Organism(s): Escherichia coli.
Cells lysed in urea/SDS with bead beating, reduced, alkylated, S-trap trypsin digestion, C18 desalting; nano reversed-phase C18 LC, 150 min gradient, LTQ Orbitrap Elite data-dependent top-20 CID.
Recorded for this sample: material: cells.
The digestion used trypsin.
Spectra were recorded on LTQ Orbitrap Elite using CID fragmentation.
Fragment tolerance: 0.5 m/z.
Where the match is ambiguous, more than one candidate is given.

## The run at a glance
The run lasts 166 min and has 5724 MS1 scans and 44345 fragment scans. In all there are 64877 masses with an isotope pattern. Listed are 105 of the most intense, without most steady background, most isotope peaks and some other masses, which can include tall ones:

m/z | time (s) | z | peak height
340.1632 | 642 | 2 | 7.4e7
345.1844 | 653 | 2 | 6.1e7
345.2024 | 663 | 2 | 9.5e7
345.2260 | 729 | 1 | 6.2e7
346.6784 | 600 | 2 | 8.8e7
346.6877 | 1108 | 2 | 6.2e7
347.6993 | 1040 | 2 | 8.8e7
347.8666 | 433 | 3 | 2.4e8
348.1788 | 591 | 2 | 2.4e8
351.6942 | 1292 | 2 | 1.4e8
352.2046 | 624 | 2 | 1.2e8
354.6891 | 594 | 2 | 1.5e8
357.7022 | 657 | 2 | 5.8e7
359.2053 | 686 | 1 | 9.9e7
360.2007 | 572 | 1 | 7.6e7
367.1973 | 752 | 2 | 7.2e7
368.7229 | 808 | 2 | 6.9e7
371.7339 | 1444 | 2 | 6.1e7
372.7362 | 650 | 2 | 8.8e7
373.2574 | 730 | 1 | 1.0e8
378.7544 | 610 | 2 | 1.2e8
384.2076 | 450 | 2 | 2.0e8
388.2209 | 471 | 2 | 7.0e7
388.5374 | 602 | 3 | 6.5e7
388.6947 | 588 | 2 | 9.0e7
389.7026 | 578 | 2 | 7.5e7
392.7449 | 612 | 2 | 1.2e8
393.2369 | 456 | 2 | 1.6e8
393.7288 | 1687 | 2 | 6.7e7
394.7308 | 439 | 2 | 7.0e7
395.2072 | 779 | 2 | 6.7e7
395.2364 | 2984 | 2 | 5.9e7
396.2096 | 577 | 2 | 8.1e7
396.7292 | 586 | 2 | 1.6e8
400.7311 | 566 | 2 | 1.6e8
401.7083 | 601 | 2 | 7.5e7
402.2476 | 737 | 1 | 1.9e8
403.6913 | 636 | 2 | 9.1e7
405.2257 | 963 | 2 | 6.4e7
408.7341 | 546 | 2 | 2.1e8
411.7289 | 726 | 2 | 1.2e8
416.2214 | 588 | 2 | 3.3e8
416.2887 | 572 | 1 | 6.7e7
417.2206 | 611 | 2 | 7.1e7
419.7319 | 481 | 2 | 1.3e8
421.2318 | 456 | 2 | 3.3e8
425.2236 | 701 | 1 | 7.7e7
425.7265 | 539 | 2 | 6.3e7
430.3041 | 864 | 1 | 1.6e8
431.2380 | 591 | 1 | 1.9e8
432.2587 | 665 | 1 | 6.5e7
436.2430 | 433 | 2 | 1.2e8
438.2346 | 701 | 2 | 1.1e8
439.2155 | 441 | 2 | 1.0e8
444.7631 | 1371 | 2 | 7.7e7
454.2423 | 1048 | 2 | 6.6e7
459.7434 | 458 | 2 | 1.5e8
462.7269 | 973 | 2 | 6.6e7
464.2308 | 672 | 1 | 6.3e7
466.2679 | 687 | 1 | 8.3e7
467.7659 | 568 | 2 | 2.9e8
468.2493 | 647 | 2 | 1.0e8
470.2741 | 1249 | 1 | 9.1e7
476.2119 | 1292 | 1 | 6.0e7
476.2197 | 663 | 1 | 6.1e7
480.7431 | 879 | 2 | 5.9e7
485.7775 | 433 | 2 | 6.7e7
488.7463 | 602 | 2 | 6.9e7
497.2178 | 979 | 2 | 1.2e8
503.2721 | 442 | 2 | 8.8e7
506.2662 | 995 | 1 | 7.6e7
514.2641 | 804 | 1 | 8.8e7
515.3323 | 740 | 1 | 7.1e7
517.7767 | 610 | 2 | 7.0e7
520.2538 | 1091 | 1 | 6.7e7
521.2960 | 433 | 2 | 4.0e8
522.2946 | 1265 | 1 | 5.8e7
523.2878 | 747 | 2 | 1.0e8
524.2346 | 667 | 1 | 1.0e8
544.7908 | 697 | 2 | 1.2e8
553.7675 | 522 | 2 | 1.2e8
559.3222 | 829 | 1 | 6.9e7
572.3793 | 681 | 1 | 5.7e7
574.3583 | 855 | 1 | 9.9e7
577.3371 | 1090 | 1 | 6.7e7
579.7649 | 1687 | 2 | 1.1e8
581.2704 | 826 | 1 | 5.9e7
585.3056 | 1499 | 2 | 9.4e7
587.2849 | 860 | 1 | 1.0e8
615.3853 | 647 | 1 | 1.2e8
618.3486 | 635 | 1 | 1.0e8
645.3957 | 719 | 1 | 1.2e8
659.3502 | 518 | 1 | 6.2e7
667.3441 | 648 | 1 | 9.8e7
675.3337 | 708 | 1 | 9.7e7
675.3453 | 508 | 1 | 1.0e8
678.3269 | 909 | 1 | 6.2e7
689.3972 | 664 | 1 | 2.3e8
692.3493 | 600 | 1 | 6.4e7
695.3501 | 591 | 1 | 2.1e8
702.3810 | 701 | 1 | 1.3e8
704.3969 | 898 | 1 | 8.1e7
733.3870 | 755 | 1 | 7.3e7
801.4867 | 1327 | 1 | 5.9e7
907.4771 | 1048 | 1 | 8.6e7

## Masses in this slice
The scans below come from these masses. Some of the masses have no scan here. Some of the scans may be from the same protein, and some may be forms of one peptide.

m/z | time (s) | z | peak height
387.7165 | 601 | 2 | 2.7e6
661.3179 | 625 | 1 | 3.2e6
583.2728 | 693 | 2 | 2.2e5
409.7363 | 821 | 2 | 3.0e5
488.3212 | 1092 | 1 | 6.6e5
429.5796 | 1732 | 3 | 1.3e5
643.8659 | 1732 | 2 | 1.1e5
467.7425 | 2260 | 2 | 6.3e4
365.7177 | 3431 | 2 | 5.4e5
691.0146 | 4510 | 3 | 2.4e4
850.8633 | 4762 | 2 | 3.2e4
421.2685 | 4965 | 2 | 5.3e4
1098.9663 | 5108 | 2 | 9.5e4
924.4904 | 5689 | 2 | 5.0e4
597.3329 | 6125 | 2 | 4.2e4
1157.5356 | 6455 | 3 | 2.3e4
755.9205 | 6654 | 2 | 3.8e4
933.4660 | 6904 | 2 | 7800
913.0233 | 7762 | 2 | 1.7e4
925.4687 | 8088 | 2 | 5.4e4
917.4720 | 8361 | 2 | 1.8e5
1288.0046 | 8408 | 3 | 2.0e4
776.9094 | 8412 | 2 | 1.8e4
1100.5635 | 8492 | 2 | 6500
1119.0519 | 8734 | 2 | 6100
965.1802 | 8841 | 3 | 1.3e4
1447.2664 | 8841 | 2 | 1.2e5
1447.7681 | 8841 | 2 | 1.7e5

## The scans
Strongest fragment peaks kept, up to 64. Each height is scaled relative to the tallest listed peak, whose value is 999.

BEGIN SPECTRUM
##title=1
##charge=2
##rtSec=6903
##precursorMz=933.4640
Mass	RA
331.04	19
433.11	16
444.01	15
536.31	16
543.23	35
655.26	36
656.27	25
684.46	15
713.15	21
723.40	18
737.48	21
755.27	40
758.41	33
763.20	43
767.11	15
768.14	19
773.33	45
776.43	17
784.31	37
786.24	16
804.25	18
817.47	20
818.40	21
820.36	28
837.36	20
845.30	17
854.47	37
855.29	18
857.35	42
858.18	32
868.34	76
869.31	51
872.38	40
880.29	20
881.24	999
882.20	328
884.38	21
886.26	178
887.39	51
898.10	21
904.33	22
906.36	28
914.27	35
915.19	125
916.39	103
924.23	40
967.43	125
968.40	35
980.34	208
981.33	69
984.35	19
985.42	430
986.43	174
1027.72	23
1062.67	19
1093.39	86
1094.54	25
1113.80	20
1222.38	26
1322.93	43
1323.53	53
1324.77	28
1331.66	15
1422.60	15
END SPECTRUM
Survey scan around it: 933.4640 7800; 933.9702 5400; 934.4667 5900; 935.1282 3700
Annotation: 784.31 y6; 881.24 y7 +P; 980.34 y8 +V; 1093.39 y9 +L; 1222.38 y10 +E; 1323.53 y11 +T; 331.04 b3 +MAQ; 543.23 b5 +LV; 773.33 b7 +TE; 886.26 b8 +L; 985.42 b9 +V; 755.27 b7-H2O; 868.34 b8-H2O; 967.43 b9-H2O; 882.20 y7 iso1; 887.39 b8 iso1; 981.33 y8 iso1; 986.43 b9 iso1; 1094.54 y9 iso1
Peptide call: MAQLVTELVPTM(ox)DM(ox)VR (99%)

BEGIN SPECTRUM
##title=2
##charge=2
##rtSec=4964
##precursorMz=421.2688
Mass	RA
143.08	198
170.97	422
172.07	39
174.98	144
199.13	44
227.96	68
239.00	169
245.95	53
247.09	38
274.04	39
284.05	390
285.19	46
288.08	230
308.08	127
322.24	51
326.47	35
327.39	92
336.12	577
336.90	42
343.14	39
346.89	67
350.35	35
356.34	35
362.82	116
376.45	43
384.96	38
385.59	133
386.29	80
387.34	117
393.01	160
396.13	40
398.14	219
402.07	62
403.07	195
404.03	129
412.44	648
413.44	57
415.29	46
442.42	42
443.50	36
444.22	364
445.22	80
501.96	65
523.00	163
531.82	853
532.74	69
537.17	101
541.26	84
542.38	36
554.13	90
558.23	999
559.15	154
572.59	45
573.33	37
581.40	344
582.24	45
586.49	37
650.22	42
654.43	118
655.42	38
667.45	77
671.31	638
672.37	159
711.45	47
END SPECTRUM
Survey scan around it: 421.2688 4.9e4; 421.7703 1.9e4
Annotation: 174.98 y1 +R; 288.08 y2 +L; 444.22 y4 +GV; 558.23 y5 +N; 671.31 y6 +I; 336.12 y6(2+); 170.97 b2 +GL; 284.05 b3 +I; 398.14 b4 +N; 554.13 b6 +GV; 667.45 b7 +L; 541.26 y5-NH3; 537.17 b6-NH3; 650.22 b7-NH3; 143.08 a2; 412.44 parent-H2O(2+); 445.22 y4 iso1; 542.38 y5-NH3 iso1; 559.15 y5 iso1; 672.37 y6 iso1
Peptide call: GLINGVLR (99%)

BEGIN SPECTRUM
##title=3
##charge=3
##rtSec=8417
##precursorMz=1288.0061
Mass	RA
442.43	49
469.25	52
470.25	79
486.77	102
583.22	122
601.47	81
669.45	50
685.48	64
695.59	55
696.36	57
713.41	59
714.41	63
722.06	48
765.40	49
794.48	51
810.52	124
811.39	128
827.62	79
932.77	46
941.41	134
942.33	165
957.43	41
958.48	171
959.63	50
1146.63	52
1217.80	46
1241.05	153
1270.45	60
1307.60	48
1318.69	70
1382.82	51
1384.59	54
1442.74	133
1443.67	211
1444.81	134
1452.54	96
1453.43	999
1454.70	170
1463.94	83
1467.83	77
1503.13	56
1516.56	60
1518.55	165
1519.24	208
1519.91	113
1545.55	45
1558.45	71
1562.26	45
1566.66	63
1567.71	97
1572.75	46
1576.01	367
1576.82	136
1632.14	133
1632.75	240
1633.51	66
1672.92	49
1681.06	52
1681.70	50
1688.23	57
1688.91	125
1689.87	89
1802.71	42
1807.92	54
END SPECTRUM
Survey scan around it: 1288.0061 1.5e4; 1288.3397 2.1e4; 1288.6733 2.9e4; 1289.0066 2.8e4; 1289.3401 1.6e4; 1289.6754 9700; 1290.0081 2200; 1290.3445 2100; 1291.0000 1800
Annotation: 1217.80 y12; 1442.74 y15 +PAG; 722.06 y15(2+); 1241.05 y25(2+); 1452.54 y29(2+); 1518.55 y30(2+) +M; 1632.14 y32(2+) +LN; 1688.23 y33(2+) +I; 713.41 b7; 958.48 b9 +NM; 1382.82 b13; 1443.67 y29-H2O(2+); 469.25 b5-H2O; 470.25 b5-NH3; 583.22 b6-NH3; 696.36 b7-NH3; 941.41 b9-NH3; 959.63 b9 iso1
Peptide call: SGDNIILNMPNNVTFDSSSATLKPAGANTLTGVAMVLK (60%)

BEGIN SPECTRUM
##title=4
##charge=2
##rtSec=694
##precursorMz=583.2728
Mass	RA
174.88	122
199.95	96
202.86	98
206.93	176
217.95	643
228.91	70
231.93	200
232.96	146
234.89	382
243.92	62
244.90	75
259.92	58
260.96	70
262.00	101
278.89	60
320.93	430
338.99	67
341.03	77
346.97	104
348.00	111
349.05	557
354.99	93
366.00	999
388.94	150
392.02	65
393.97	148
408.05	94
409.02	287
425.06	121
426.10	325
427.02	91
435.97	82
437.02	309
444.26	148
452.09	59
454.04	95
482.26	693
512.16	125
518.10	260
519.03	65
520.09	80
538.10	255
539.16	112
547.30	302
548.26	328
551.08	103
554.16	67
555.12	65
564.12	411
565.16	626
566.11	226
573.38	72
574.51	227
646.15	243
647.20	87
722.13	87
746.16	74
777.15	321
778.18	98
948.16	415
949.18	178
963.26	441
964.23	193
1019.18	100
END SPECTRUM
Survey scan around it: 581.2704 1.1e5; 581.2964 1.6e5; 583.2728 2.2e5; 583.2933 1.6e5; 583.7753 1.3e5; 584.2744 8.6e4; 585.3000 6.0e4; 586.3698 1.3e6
Annotation: 217.95 y2 +AK; 346.97 y3 +E; 518.10 y5 +NG; 646.15 y6 +K; 777.15 y7 +M; 963.26 y9 +GE; 482.26 y9(2+); 202.86 b2 +AM; 259.92 b3 +G; 388.94 b4 +E; 520.09 b5 +M; 948.16 b9; 1019.18 b10 +A; 199.95 y2-H2O; 174.88 a2; 231.93 a3; 519.03 y5 iso1; 647.20 y6 iso1; 778.18 y7 iso1; 949.18 b9 iso1; 964.23 y9 iso1
Peptide call: AMGEMKNGEAK (99%)

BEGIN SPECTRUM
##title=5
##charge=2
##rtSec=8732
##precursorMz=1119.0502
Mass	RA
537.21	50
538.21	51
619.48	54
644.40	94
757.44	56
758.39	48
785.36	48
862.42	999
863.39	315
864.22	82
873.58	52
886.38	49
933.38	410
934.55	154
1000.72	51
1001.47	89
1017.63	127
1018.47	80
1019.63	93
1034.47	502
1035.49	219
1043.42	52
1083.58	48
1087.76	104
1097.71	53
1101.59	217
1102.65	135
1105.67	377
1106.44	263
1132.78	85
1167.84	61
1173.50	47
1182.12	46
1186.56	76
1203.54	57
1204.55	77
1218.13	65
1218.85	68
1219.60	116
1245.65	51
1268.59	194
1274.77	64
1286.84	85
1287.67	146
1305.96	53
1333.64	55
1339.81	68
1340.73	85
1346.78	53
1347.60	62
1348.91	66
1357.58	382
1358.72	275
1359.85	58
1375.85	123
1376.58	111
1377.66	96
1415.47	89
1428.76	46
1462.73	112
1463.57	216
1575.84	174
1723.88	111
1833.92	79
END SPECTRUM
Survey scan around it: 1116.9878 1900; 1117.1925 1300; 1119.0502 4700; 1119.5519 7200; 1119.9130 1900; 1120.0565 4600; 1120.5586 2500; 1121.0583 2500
Annotation: 862.42 y7; 933.38 y8 +A; 1034.47 y9 +T; 1105.67 y10 +A; 1218.85 y11 +L; 1462.73 y13 +DE; 1575.84 y14 +L; 1083.58 y20(2+); 1019.63 b10; 1132.78 b11 +L; 1203.54 b12 +A; 1375.85 b14 +TA; 1833.92 b18; 644.40 b7-H2O; 757.44 b8-H2O; 1001.47 b10-H2O; 1286.84 b13-H2O; 1357.58 b14-H2O; 863.39 y7 iso1; 934.55 y8 iso1; 1035.49 y9 iso1; 1358.72 b14-H2O iso1
Peptide call: ADGGTLFLDELATAPMMVQEK (99%)

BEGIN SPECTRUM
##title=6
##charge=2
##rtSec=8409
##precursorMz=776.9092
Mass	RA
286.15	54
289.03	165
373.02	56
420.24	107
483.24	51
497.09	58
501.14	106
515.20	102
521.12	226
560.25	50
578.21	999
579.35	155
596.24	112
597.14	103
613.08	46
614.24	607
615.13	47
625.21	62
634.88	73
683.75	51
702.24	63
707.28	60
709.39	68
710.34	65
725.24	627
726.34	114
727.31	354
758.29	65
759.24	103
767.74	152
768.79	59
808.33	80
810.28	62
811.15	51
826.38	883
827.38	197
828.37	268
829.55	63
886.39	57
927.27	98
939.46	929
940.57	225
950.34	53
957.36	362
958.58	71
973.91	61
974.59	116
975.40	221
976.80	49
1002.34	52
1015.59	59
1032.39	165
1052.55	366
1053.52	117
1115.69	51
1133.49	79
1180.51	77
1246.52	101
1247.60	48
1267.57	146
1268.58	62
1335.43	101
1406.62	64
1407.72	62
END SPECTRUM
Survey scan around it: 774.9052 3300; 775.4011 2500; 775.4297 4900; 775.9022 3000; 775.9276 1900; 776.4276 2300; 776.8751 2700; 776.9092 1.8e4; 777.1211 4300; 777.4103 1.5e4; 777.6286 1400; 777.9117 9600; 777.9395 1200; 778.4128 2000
Annotation: 289.03 y3 +AAK; 420.24 y4 +M; 521.12 y5 +T; 578.21 y6 +G; 725.24 y7 +F; 826.38 y8 +T; 939.46 y9 +I; 1052.55 y10 +I; 1180.51 y11 +Q; 1267.57 y12 +S; 683.75 y13(2+) +V; 286.15 b3 +DAV; 373.02 b4 +S; 501.14 b5 +Q; 614.24 b6 +I; 727.31 b7 +I; 828.37 b8 +T; 975.40 b9 +F; 1032.39 b10 +G; 1133.49 b11 +T; 1406.62 b14 +MAA; 560.25 y6-H2O; 707.28 y7-H2O; 808.33 y8-H2O; 625.21 y12-H2O(2+); 483.24 b5-H2O; 596.24 b6-H2O; 709.39 b7-H2O; 810.28 b8-H2O; 957.36 b9-H2O; 1246.52 b12-H2O; 767.74 parent-H2O(2+); 579.35 y6 iso1; 615.13 b6 iso1; 726.34 y7 iso1; 827.38 y8 iso1; 829.55 b8 iso1; 940.57 y9 iso1; 1053.52 y10 iso1; 1268.58 y12 iso1; 1407.72 b14 iso1
Peptide call: DAVSQIITFGTMAAK (99%)

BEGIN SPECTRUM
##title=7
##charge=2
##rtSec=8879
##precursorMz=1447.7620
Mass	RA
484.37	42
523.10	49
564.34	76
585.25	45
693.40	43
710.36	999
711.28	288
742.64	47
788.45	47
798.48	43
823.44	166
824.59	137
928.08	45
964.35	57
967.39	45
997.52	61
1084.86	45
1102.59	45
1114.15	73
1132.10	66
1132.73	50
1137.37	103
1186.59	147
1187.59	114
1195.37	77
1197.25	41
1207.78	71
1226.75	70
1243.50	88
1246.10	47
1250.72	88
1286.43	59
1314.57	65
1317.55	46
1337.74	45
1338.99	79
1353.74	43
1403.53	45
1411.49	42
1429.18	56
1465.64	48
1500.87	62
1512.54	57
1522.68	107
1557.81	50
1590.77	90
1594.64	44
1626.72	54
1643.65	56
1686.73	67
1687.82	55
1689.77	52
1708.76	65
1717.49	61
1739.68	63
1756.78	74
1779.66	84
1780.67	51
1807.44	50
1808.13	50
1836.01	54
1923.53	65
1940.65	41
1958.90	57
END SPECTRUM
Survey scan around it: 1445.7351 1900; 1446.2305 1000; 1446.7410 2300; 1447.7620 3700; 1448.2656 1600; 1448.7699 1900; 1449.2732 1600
Annotation: 710.36 y6; 823.44 y7 +L; 1137.37 y10 +SNI; 1250.72 y11 +L; 1337.74 y12 +S; 1465.64 y13 +Q; 1522.68 y14 +G; 1779.66 y16 +EQ; 788.45 b8; 1243.50 b12; 1643.65 b16; 1756.78 b17 +L; 693.40 y6-NH3; 997.52 b10-H2O; 1353.74 b13-H2O; 1411.49 b14-NH3; 1626.72 b16-NH3; 1739.68 b17-NH3; 711.28 y6 iso1; 1780.67 y16 iso1
Peptide call: SMAAQAVEQVVEQGQSLSNILPPLQQK isolated at M+1 (85%)

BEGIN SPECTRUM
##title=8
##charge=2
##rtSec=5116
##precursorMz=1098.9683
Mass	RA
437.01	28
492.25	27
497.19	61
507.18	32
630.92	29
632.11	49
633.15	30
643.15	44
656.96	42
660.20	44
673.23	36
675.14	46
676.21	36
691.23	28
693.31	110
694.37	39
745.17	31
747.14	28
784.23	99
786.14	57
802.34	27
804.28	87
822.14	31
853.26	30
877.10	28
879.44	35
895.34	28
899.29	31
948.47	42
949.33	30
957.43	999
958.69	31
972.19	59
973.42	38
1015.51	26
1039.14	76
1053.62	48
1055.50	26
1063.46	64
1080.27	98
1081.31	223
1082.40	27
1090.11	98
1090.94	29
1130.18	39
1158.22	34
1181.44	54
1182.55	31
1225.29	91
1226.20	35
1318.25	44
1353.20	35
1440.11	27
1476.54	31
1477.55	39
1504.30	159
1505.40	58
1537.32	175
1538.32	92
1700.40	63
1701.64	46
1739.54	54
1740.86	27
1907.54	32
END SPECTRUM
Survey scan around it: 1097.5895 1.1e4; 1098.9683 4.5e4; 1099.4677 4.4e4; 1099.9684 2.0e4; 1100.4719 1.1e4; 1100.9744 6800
Annotation: 437.01 y3 +FDR; 693.31 y5 +QQ; 822.14 y6 +E; 1039.14 y8 +C(cam)G; 1225.29 y9 +W; 1537.32 y12 +PSQ; 1700.40 y13 +Y; 957.43 y15(2+) +GR; 972.19 b9; 1158.22 b10 +W; 1318.25 b11 +C(cam); 1504.30 b13 +GE; 1907.54 b16 +QQF; 675.14 y5-H2O; 632.11 a6; 694.37 y5 iso1; 1226.20 y9 iso1; 1505.40 b13 iso1; 1538.32 y12 iso1
Peptide call: (pyro)-QGDGRYPSQWC(cam)GEQQFDR (99%)

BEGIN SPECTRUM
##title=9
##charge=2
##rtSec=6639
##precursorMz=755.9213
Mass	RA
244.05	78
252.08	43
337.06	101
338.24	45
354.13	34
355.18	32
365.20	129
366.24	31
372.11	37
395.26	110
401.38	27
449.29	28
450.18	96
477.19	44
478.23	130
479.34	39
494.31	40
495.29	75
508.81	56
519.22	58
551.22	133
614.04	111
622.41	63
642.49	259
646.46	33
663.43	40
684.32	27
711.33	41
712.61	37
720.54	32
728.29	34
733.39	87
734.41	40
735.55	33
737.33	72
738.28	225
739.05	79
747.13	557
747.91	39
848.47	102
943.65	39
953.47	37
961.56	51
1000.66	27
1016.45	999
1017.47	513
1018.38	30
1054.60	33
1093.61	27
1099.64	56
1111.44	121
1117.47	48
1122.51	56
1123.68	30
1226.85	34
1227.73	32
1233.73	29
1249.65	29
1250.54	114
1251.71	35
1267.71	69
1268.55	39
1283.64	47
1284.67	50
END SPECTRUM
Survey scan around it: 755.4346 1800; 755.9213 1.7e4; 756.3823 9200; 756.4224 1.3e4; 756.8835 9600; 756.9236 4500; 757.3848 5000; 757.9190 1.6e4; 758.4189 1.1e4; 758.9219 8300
Annotation: 244.05 y2 +PK; 372.11 y3 +Q; 519.22 y4 +F; 733.39 y6 +TL; 848.47 y7 +D; 1016.45 y9 +PA; 508.81 y9(2+); 614.04 y11(2+) +PL; 1283.64 y12 +G; 642.49 y12(2+); 495.29 b5; 663.43 b7 +PA; 1267.71 b12; 365.20 b4-NH3; 477.19 b5-H2O; 478.23 b5-NH3; 646.46 b7-NH3; 1122.51 b11-NH3; 1249.65 b12-H2O; 1250.54 b12-NH3; 1111.44 y10-H2O or a11; 747.13 parent-H2O(2+); 366.24 b4-NH3 iso1; 479.34 b5-NH3 iso1; 734.41 y6 iso1; 1017.47 y9 iso1; 1123.68 b11-NH3 iso1; 1251.71 b12-NH3 iso1; 1268.55 b12 iso1
Peptide call: LNGPLPADTLFQPK (99%)

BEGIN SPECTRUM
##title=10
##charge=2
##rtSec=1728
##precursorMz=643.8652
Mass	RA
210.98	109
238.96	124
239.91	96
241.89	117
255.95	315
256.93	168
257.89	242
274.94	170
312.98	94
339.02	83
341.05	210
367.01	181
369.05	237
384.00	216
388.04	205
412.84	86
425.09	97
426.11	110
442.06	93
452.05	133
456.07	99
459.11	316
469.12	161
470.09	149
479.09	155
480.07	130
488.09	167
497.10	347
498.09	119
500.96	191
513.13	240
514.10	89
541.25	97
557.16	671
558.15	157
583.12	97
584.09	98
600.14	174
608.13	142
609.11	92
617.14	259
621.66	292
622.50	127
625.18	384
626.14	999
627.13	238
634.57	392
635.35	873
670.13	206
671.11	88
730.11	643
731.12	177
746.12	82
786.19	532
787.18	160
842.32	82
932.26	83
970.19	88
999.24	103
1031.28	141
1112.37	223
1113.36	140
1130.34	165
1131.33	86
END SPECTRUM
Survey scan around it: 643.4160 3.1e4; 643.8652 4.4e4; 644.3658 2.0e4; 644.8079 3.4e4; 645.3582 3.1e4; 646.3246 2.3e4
Annotation: 617.14 y6; 746.12 y7 +E; 932.26 y9 +SV; 1031.28 y10 +V; 1130.34 y11 +V; 255.95 b2 +RV; 442.06 b4 +VS; 541.25 b5 +V; 670.13 b6 +E; 842.32 b8 +TA; 970.19 b9 +Q; 1112.37 b11 +AA; 600.14 y6-NH3; 238.96 b2-NH3; 425.09 b4-NH3; 513.13 a5; 634.57 parent-H2O(2+); 671.11 b6 iso1; 1113.36 b11 iso1; 1131.33 y11 iso1
Peptide call: RVVSVETAQAAR (99%)

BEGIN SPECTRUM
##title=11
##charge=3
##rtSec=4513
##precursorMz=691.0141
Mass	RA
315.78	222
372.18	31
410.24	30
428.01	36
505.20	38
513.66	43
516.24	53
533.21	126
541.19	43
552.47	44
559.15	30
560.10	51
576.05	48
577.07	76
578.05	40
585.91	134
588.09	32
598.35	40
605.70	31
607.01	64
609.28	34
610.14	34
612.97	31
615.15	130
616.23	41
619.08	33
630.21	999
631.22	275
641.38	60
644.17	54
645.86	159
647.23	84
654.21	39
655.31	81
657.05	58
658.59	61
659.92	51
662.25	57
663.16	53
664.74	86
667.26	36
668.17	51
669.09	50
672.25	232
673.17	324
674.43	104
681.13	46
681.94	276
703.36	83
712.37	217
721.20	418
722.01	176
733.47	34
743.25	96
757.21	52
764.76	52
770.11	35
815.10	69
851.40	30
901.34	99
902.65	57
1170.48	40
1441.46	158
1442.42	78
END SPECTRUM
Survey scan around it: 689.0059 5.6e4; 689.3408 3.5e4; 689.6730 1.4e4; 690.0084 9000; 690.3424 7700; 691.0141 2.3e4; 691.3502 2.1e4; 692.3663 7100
Annotation: 533.21 y5; 630.21 y6 +P; 315.78 y6(2+); 372.18 y7(2+) +I; 1170.48 y11; 585.91 y11(2+); 901.34 b8; 664.74 b12(2+); 1441.46 b13 +I; 721.20 b13(2+); 667.26 b6-H2O; 668.17 b6-NH3; 712.37 b13-H2O(2+); 743.25 y7 or y14(2+); 631.22 y6 iso1; 1442.42 b13 iso1
Peptide call: RDVNTVSEPDSQIPPGFRG (90%)

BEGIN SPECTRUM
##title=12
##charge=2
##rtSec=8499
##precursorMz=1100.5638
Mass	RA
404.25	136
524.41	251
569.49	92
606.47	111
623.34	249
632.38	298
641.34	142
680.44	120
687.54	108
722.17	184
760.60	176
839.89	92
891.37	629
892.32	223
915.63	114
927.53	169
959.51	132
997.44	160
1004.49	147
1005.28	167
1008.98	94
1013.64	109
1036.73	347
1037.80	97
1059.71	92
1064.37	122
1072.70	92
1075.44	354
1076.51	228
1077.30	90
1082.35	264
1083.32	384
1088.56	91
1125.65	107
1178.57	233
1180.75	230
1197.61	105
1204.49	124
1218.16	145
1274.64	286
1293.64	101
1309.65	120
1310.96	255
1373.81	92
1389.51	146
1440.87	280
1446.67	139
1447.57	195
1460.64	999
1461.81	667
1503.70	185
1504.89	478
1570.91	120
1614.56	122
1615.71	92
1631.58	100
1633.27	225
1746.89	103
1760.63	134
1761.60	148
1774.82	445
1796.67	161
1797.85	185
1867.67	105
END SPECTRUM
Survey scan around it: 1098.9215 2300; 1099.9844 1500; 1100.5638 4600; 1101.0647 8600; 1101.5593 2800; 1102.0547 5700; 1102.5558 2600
Annotation: 404.25 y3 +AWK; 632.38 y5 +DL; 760.60 y6 +Q; 891.37 y7 +M; 1004.49 y8 +I; 1075.44 y9 +A; 1274.64 y11 +AQ; 1389.51 y12 +D; 1446.67 y13 +G; 1503.70 y14 +G; 1631.58 y15 +Q; 1760.63 y16 +E; 569.49 b6; 997.44 b11; 1125.65 b12 +Q; 1309.65 b14 +AI; 1440.87 b15 +M; 1796.67 b18 +QDL; 680.44 b7-NH3; 1178.57 b13-H2O; 892.32 y7 iso1; 1076.51 y9 iso1; 1761.60 y16 iso1; 1797.85 b18 iso1
Peptide call: ALAALEQGGDAQAIMQDLAWK (99%)

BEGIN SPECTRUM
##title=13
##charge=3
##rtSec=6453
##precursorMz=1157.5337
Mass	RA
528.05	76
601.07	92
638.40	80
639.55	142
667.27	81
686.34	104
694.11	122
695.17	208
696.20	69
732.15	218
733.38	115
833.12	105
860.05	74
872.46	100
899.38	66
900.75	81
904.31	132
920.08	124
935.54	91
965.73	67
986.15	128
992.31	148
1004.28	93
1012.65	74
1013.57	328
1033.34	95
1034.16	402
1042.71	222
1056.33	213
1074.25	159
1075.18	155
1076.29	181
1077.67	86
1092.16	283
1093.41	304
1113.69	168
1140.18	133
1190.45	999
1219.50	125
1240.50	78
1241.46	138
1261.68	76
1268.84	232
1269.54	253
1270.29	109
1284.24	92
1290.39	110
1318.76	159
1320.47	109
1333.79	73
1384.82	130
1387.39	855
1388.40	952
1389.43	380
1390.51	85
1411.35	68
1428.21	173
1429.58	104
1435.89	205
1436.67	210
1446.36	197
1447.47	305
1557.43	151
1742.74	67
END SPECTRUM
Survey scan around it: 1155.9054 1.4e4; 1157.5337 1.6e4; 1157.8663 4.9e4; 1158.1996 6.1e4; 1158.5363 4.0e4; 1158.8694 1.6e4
Annotation: 528.05 y4; 732.15 y6 +GF; 904.31 y8 +GD; 1033.34 y9 +E; 1290.39 y12 +GAE; 1387.39 y13 +P; 694.11 y13(2+); 1742.74 y16 +QNL; 1012.65 y19(2+) +PGK; 1190.45 y22(2+) +PEQ; 1240.50 y23(2+) +T; 1269.54 y24(2+) +G; 1435.89 y27(2+) +CET; 601.07 b6; 833.12 b8 +CE; 1092.16 b11 +TGT; 1446.36 b14 +PEQ; 986.15 b19(2+); 1042.71 b20(2+) +L; 1219.50 b24(2+); 1284.24 b25(2+) +E; 1074.25 b11-H2O
Peptide call: TADAELCETGTPEQPGKQNLPGAEEGDGFFYAK (99%)

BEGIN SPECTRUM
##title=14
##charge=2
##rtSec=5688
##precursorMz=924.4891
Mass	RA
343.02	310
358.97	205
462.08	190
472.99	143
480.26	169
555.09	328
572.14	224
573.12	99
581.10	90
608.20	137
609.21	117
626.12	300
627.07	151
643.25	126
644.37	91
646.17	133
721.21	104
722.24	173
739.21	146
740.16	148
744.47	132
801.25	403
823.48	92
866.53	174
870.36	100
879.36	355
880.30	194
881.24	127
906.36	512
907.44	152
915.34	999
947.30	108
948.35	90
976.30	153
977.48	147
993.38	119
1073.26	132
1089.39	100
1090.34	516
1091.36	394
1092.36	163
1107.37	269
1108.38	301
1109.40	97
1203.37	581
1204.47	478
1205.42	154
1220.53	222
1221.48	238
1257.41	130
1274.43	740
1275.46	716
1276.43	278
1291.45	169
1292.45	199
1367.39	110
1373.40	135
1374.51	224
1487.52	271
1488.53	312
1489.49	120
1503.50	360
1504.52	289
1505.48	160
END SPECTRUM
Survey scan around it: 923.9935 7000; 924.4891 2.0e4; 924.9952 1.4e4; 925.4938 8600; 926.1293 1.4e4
Annotation: none
Peptide call: unknown

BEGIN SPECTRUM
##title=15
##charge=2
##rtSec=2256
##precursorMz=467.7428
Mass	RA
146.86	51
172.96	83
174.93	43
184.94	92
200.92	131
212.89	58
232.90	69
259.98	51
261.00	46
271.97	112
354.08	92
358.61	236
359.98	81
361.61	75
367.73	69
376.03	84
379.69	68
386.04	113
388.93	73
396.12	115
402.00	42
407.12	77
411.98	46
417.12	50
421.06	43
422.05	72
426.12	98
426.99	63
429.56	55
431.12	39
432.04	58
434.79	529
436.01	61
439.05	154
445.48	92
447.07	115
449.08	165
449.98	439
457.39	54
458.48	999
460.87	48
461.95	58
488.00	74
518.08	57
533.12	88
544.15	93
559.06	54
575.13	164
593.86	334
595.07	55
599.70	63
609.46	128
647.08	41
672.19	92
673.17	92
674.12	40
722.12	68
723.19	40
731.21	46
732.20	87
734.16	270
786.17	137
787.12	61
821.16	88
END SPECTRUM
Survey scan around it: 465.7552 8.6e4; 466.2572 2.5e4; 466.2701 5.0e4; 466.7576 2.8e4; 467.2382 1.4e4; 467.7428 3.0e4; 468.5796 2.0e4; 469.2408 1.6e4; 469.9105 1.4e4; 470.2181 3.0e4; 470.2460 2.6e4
Annotation: 174.93 y1 +R; 271.97 y2 +P; 386.04 y3 +N; 533.12 y4 +F; 647.08 y5 +N; 734.16 y6 +S; 821.16 y7 +S; 200.92 b2 +IS; 402.00 b4 +SN; 358.61 y6-H2O(2+); 172.96 a2; 259.98 a3; 732.20 a7; 458.48 parent-H2O(2+)
Peptide call: ISSNFNPR (99%)

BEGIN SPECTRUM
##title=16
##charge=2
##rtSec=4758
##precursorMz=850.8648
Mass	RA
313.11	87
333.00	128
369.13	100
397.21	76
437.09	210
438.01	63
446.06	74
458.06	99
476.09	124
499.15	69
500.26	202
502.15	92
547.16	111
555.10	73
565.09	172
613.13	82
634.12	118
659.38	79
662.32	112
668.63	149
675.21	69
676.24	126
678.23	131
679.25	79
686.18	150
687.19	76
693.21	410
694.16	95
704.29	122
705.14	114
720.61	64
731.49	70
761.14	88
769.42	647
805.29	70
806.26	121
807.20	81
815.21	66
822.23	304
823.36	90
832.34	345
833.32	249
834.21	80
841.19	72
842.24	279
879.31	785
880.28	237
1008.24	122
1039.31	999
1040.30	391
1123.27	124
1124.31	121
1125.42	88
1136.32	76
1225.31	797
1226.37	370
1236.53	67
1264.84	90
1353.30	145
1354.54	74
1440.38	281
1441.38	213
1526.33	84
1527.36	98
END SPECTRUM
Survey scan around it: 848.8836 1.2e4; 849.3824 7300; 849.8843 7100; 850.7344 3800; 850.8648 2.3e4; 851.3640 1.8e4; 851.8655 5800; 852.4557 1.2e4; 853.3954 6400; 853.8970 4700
Relative to scan 8, this peptide measures about 496.21 Da lighter. Recurring here: that scan's y3, y5, y6, y8 and y9. Moved by the same mass: scan 8's b9 to 476.09 (b4 here), b10 to 662.32 (b5 here), b13 to 1008.24 (b8 here).
Annotation: 437.09 y3 +FDR; 565.09 y4 +Q; 693.21 y5 +Q; 822.23 y6 +E; 879.31 y7 +G; 1039.31 y8 +C(cam); 1225.31 y9 +W; 613.13 y9(2+); 1353.30 y10 +Q; 1440.38 y11 +S; 720.61 y11(2+); 769.42 y12(2+) +P; 476.09 b4; 662.32 b5 +W; 1008.24 b8 +C(cam)GE; 1136.32 b9 +Q; 547.16 y4-H2O; 675.21 y5-H2O; 676.24 y5-NH3; 458.06 b4-H2O; 634.12 a5; 1236.53 a10; 438.01 y3 iso1; 694.16 y5 iso1; 823.36 y6 iso1; 880.28 y7 iso1; 1040.30 y8 iso1; 1226.37 y9 iso1; 1441.38 y11 iso1
Peptide call: YPSQWC(cam)GEQQFDR (99%)

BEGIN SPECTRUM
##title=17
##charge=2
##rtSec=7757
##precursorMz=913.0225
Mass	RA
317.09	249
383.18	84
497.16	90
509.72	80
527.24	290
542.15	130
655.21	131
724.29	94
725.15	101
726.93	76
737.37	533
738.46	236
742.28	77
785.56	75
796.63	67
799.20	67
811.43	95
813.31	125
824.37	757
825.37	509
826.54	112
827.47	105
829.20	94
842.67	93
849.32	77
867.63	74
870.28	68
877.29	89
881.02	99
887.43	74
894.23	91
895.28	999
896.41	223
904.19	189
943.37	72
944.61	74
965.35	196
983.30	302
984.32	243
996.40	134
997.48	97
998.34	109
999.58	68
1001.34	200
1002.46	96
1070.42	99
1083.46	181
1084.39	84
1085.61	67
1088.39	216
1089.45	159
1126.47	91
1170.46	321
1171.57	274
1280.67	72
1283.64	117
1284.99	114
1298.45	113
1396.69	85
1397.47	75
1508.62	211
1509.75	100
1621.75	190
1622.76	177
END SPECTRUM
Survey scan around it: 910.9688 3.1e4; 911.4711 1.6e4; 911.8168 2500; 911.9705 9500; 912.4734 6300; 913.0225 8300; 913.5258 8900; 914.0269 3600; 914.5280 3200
Annotation: 317.09 y3 +IGK; 527.24 y5 +PI; 737.37 y7 +PL; 824.37 y8 +S; 895.28 y9 +A; 996.40 y10 +T; 1083.46 y11 +S; 1170.46 y12 +S; 1283.64 y13 +I; 1396.69 y14 +I; 1509.75 y15 +I; 813.31 y16(2+) +D; 542.15 b5; 655.21 b6 +I; 742.28 b7 +S; 829.20 b8 +S; 1001.34 b10 +TA; 1088.39 b11 +S; 1298.45 b13 +PL; 1508.62 b15 +PI; 1621.75 b16 +I; 724.29 b7-H2O; 983.30 b10-H2O; 1070.42 b11-H2O; 1280.67 b13-H2O; 904.19 parent-H2O(2+); 738.46 y7 iso1; 825.37 y8 iso1; 896.41 y9 iso1; 997.48 y10 iso1; 1002.46 b10 iso1; 1084.39 y11 iso1; 1089.45 b11 iso1; 1171.57 y12 iso1; 1622.76 b16 iso1
Peptide call: EADIIISSTASPLPIIGK (99%)

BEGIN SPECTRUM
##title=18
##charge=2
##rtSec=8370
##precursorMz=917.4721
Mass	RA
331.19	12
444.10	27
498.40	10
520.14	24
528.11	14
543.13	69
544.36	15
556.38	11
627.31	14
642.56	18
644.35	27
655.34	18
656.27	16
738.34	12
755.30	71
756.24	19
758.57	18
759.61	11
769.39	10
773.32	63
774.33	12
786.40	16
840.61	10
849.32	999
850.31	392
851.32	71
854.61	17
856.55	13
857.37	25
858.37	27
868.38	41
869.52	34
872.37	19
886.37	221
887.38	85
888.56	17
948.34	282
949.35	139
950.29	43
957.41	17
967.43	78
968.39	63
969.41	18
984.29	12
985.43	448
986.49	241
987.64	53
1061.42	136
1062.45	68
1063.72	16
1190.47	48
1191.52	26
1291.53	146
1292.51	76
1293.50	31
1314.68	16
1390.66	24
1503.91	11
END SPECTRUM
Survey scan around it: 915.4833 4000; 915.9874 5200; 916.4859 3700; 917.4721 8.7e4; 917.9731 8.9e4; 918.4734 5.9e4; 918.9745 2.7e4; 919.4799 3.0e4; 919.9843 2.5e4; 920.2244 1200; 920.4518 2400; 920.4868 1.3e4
Compared with scan 1, the neutral mass is about 31.98 Da lighter. Shared peaks include that scan's b5, b7, b8 and b9. Shifted by that mass: scan 1's y7 to 849.32, y8 to 948.34, y9 to 1061.42, y10 to 1190.47, y11 to 1291.53.
Annotation: 520.14 y4; 849.32 y7 +PTM; 948.34 y8 +V; 1061.42 y9 +L; 1190.47 y10 +E; 1291.53 y11 +T; 1390.66 y12 +V; 444.10 b4; 543.13 b5 +V; 644.35 b6 +T; 773.32 b7 +E; 886.37 b8 +L; 985.43 b9 +V; 755.30 b7-H2O; 868.38 b8-H2O; 967.43 b9-H2O; 858.37 a8; 774.33 b7 iso1; 850.31 y7 iso1; 887.38 b8 iso1; 949.35 y8 iso1; 986.49 b9 iso1; 1062.45 y9 iso1; 1191.52 y10 iso1; 1292.51 y11 iso1
Peptide call: MAQLVTELVPTMDMVR (99%)

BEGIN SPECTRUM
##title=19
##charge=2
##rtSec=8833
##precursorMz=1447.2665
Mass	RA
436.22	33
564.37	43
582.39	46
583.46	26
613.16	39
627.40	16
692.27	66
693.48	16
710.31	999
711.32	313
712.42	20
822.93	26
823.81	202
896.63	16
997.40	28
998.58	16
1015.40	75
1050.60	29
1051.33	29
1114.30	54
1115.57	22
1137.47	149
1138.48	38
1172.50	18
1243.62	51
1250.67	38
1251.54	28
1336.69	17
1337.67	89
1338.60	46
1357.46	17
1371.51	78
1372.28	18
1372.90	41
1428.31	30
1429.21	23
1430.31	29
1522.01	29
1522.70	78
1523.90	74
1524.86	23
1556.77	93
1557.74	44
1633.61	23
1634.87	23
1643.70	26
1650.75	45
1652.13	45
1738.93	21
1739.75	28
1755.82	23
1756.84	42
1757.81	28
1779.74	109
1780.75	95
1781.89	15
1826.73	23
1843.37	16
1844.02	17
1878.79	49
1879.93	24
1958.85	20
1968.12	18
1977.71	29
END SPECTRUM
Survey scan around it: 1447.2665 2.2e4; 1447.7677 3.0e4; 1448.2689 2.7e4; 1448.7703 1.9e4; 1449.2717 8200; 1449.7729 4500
Annotation: 613.16 y5; 710.31 y6 +P; 1050.60 y9 +NIL; 1137.47 y10 +S; 1250.67 y11 +L; 1337.67 y12 +S; 1522.70 y14 +GQ; 1650.75 y15 +Q; 1779.74 y16 +E; 1878.79 y17 +V; 1015.40 b10; 1114.30 b11 +V; 1243.62 b12 +E; 1371.51 b13 +Q; 1556.77 b15 +GQ; 1643.70 b16 +S; 1756.84 b17 +L; 692.27 y6-H2O; 1633.61 y15-NH3; 997.40 b10-H2O; 1739.75 b17-NH3; 1826.73 b18-NH3; 711.32 y6 iso1; 998.58 b10-H2O iso1; 1138.48 y10 iso1; 1251.54 y11 iso1; 1338.60 y12 iso1; 1557.74 b15 iso1; 1757.81 b17 iso1; 1780.75 y16 iso1; 1879.93 y17 iso1
Peptide call: SMAAQAVEQVVEQGQSLSNILPPLQQK (99%)

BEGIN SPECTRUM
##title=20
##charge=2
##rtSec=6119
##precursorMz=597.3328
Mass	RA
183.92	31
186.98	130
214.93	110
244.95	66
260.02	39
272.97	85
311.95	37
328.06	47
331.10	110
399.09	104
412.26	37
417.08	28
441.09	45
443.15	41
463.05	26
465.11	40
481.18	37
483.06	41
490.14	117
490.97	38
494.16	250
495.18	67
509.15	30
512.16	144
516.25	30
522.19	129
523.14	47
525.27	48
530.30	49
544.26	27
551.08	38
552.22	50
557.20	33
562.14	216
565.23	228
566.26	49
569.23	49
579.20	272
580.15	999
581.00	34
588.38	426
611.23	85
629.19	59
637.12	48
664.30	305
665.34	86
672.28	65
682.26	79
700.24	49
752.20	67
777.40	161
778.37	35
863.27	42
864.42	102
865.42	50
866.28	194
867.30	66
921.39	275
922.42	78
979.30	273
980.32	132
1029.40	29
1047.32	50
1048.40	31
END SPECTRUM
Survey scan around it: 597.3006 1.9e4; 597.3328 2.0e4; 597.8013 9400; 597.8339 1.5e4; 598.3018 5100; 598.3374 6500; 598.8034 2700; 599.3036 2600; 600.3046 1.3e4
Annotation: 260.02 y2 +LK; 331.10 y3 +A; 494.16 y4 +Y; 565.23 y5 +A; 664.30 y6 +V; 777.40 y7 +L; 864.42 y8 +S; 921.39 y9 +G; 525.27 y11(2+) +GA; 272.97 b4; 417.08 b6 +GS; 629.19 b8 +LV; 700.24 b9 +A; 863.27 b10 +Y; 1047.32 b12 +AL; 183.92 b3-H2O; 311.95 b5-H2O; 399.09 b6-H2O; 512.16 b7-H2O; 611.23 b8-H2O; 682.26 b9-H2O; 1029.40 b12-H2O; 244.95 a4; 672.28 a9; 588.38 parent-H2O(2+); 495.18 y4 iso1; 566.26 y5 iso1; 665.34 y6 iso1; 778.37 y7 iso1; 865.42 y8 iso1; 922.42 y9 iso1; 1048.40 b12 iso1
Peptide call: GSGAGSLVAYALK (99%)

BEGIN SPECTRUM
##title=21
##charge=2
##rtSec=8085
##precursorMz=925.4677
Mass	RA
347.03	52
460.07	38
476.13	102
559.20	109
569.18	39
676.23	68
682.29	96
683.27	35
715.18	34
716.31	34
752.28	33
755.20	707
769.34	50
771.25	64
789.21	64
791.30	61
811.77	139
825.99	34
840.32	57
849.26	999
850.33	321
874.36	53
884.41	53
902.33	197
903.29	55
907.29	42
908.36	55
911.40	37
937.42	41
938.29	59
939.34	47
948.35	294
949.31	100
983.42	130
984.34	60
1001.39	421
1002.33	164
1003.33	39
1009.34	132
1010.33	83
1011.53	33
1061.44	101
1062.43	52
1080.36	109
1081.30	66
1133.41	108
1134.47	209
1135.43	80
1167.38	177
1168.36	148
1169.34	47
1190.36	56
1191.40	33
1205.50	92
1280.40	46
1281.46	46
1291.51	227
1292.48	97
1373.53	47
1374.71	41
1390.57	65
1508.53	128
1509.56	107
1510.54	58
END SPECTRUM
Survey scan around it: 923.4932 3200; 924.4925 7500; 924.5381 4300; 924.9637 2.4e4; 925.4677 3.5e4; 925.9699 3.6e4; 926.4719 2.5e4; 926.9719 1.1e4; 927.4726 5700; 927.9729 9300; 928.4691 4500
Compared with scan 18, this peptide measures about 15.99 Da heavier. Shared peaks include scan 18's y7, y8, y9, y10, y11 and y12. Shifted by that mass: that scan's b4 to 460.07, b5 to 559.20, b7 to 789.21, b8 to 902.33, b9 to 1001.39.
Annotation: 849.26 y7; 948.35 y8 +V; 1061.44 y9 +L; 1190.36 y10 +E; 1291.51 y11 +T; 1390.57 y12 +V; 347.03 b3 +M(ox)AQ; 460.07 b4 +L; 559.20 b5 +V; 789.21 b7 +TE; 902.33 b8 +L; 1001.39 b9 +V; 1373.53 y12-NH3; 771.25 b7-H2O; 884.41 b8-H2O; 983.42 b9-H2O; 874.36 a8; 850.33 y7 iso1; 903.29 b8 iso1; 949.31 y8 iso1; 1002.33 b9 iso1; 1062.43 y9 iso1; 1191.40 y10 iso1; 1292.48 y11 iso1; 1374.71 y12-NH3 iso1
Peptide call: M(ox)AQLVTELVPTMDMVR (99%)

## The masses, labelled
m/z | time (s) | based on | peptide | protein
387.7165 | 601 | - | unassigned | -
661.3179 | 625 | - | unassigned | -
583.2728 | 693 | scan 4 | AMGEMKNGEAK | tmaR
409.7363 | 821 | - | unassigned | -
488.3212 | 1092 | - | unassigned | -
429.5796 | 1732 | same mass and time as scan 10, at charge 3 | RVVSVETAQAAR | yccF
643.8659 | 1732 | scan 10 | RVVSVETAQAAR | yccF
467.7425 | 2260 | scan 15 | ISSNFNPR | mepM
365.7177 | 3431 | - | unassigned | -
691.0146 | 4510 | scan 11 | RDVNTVSEPDSQIPPGFRG | dnaT
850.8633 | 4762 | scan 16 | YPSQWC(cam)GEQQFDR | rsmB
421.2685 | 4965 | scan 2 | GLINGVLR | rsmB
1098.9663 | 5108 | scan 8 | (pyro)-QGDGRYPSQWC(cam)GEQQFDR | rsmB
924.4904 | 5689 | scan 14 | unassigned | -
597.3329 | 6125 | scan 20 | GSGAGSLVAYALK | dnaE
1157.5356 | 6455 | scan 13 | TADAELCETGTPEQPGKQNLPGAEEGDGFFYAK | rsmB
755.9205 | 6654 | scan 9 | LNGPLPADTLFQPK | pdxA
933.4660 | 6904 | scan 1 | MAQLVTELVPTM(ox)DM(ox)VR | hemL
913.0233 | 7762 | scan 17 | EADIIISSTASPLPIIGK | hemA
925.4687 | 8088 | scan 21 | M(ox)AQLVTELVPTMDMVR | hemL
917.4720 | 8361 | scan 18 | MAQLVTELVPTMDMVR | hemL
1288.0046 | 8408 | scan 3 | SGDNIILNMPNNVTFDSSSATLKPAGANTLTGVAMVLK (uncertain) | yiaD, if the peptide is right
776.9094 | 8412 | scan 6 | DAVSQIITFGTMAAK | dnaE
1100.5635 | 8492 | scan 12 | ALAALEQGGDAQAIMQDLAWK | hemA
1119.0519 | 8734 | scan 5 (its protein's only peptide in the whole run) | ADGGTLFLDELATAPMMVQEK | pspF (rests on one peptide)
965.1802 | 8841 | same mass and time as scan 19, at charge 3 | SMAAQAVEQVVEQGQSLSNILPPLQQK | rsmB
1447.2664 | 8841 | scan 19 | SMAAQAVEQVVEQGQSLSNILPPLQQK | rsmB
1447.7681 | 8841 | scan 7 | SMAAQAVEQVVEQGQSLSNILPPLQQK isolated at M+1 | rsmB

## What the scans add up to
- Scans 2, 7, 8, 13, 16 and 19: 5 peptides of Ribosomal RNA small subunit methyltransferase B (rsmB, P36929). These scans cover residues 9-35, 116-123, 301-318 and 393-425 of its 429 residues.
- Scans 6 and 20: 2 peptides of DNA polymerase III subunit alpha (dnaE, Q8X8X5). These scans cover residues 363-375 and 425-439 of its 1160 residues.
- Scans 12 and 17: 2 peptides of Glutamyl-tRNA reductase (hemA, P0A6X2). These scans cover residues 242-259 and 363-383 of its 418 residues.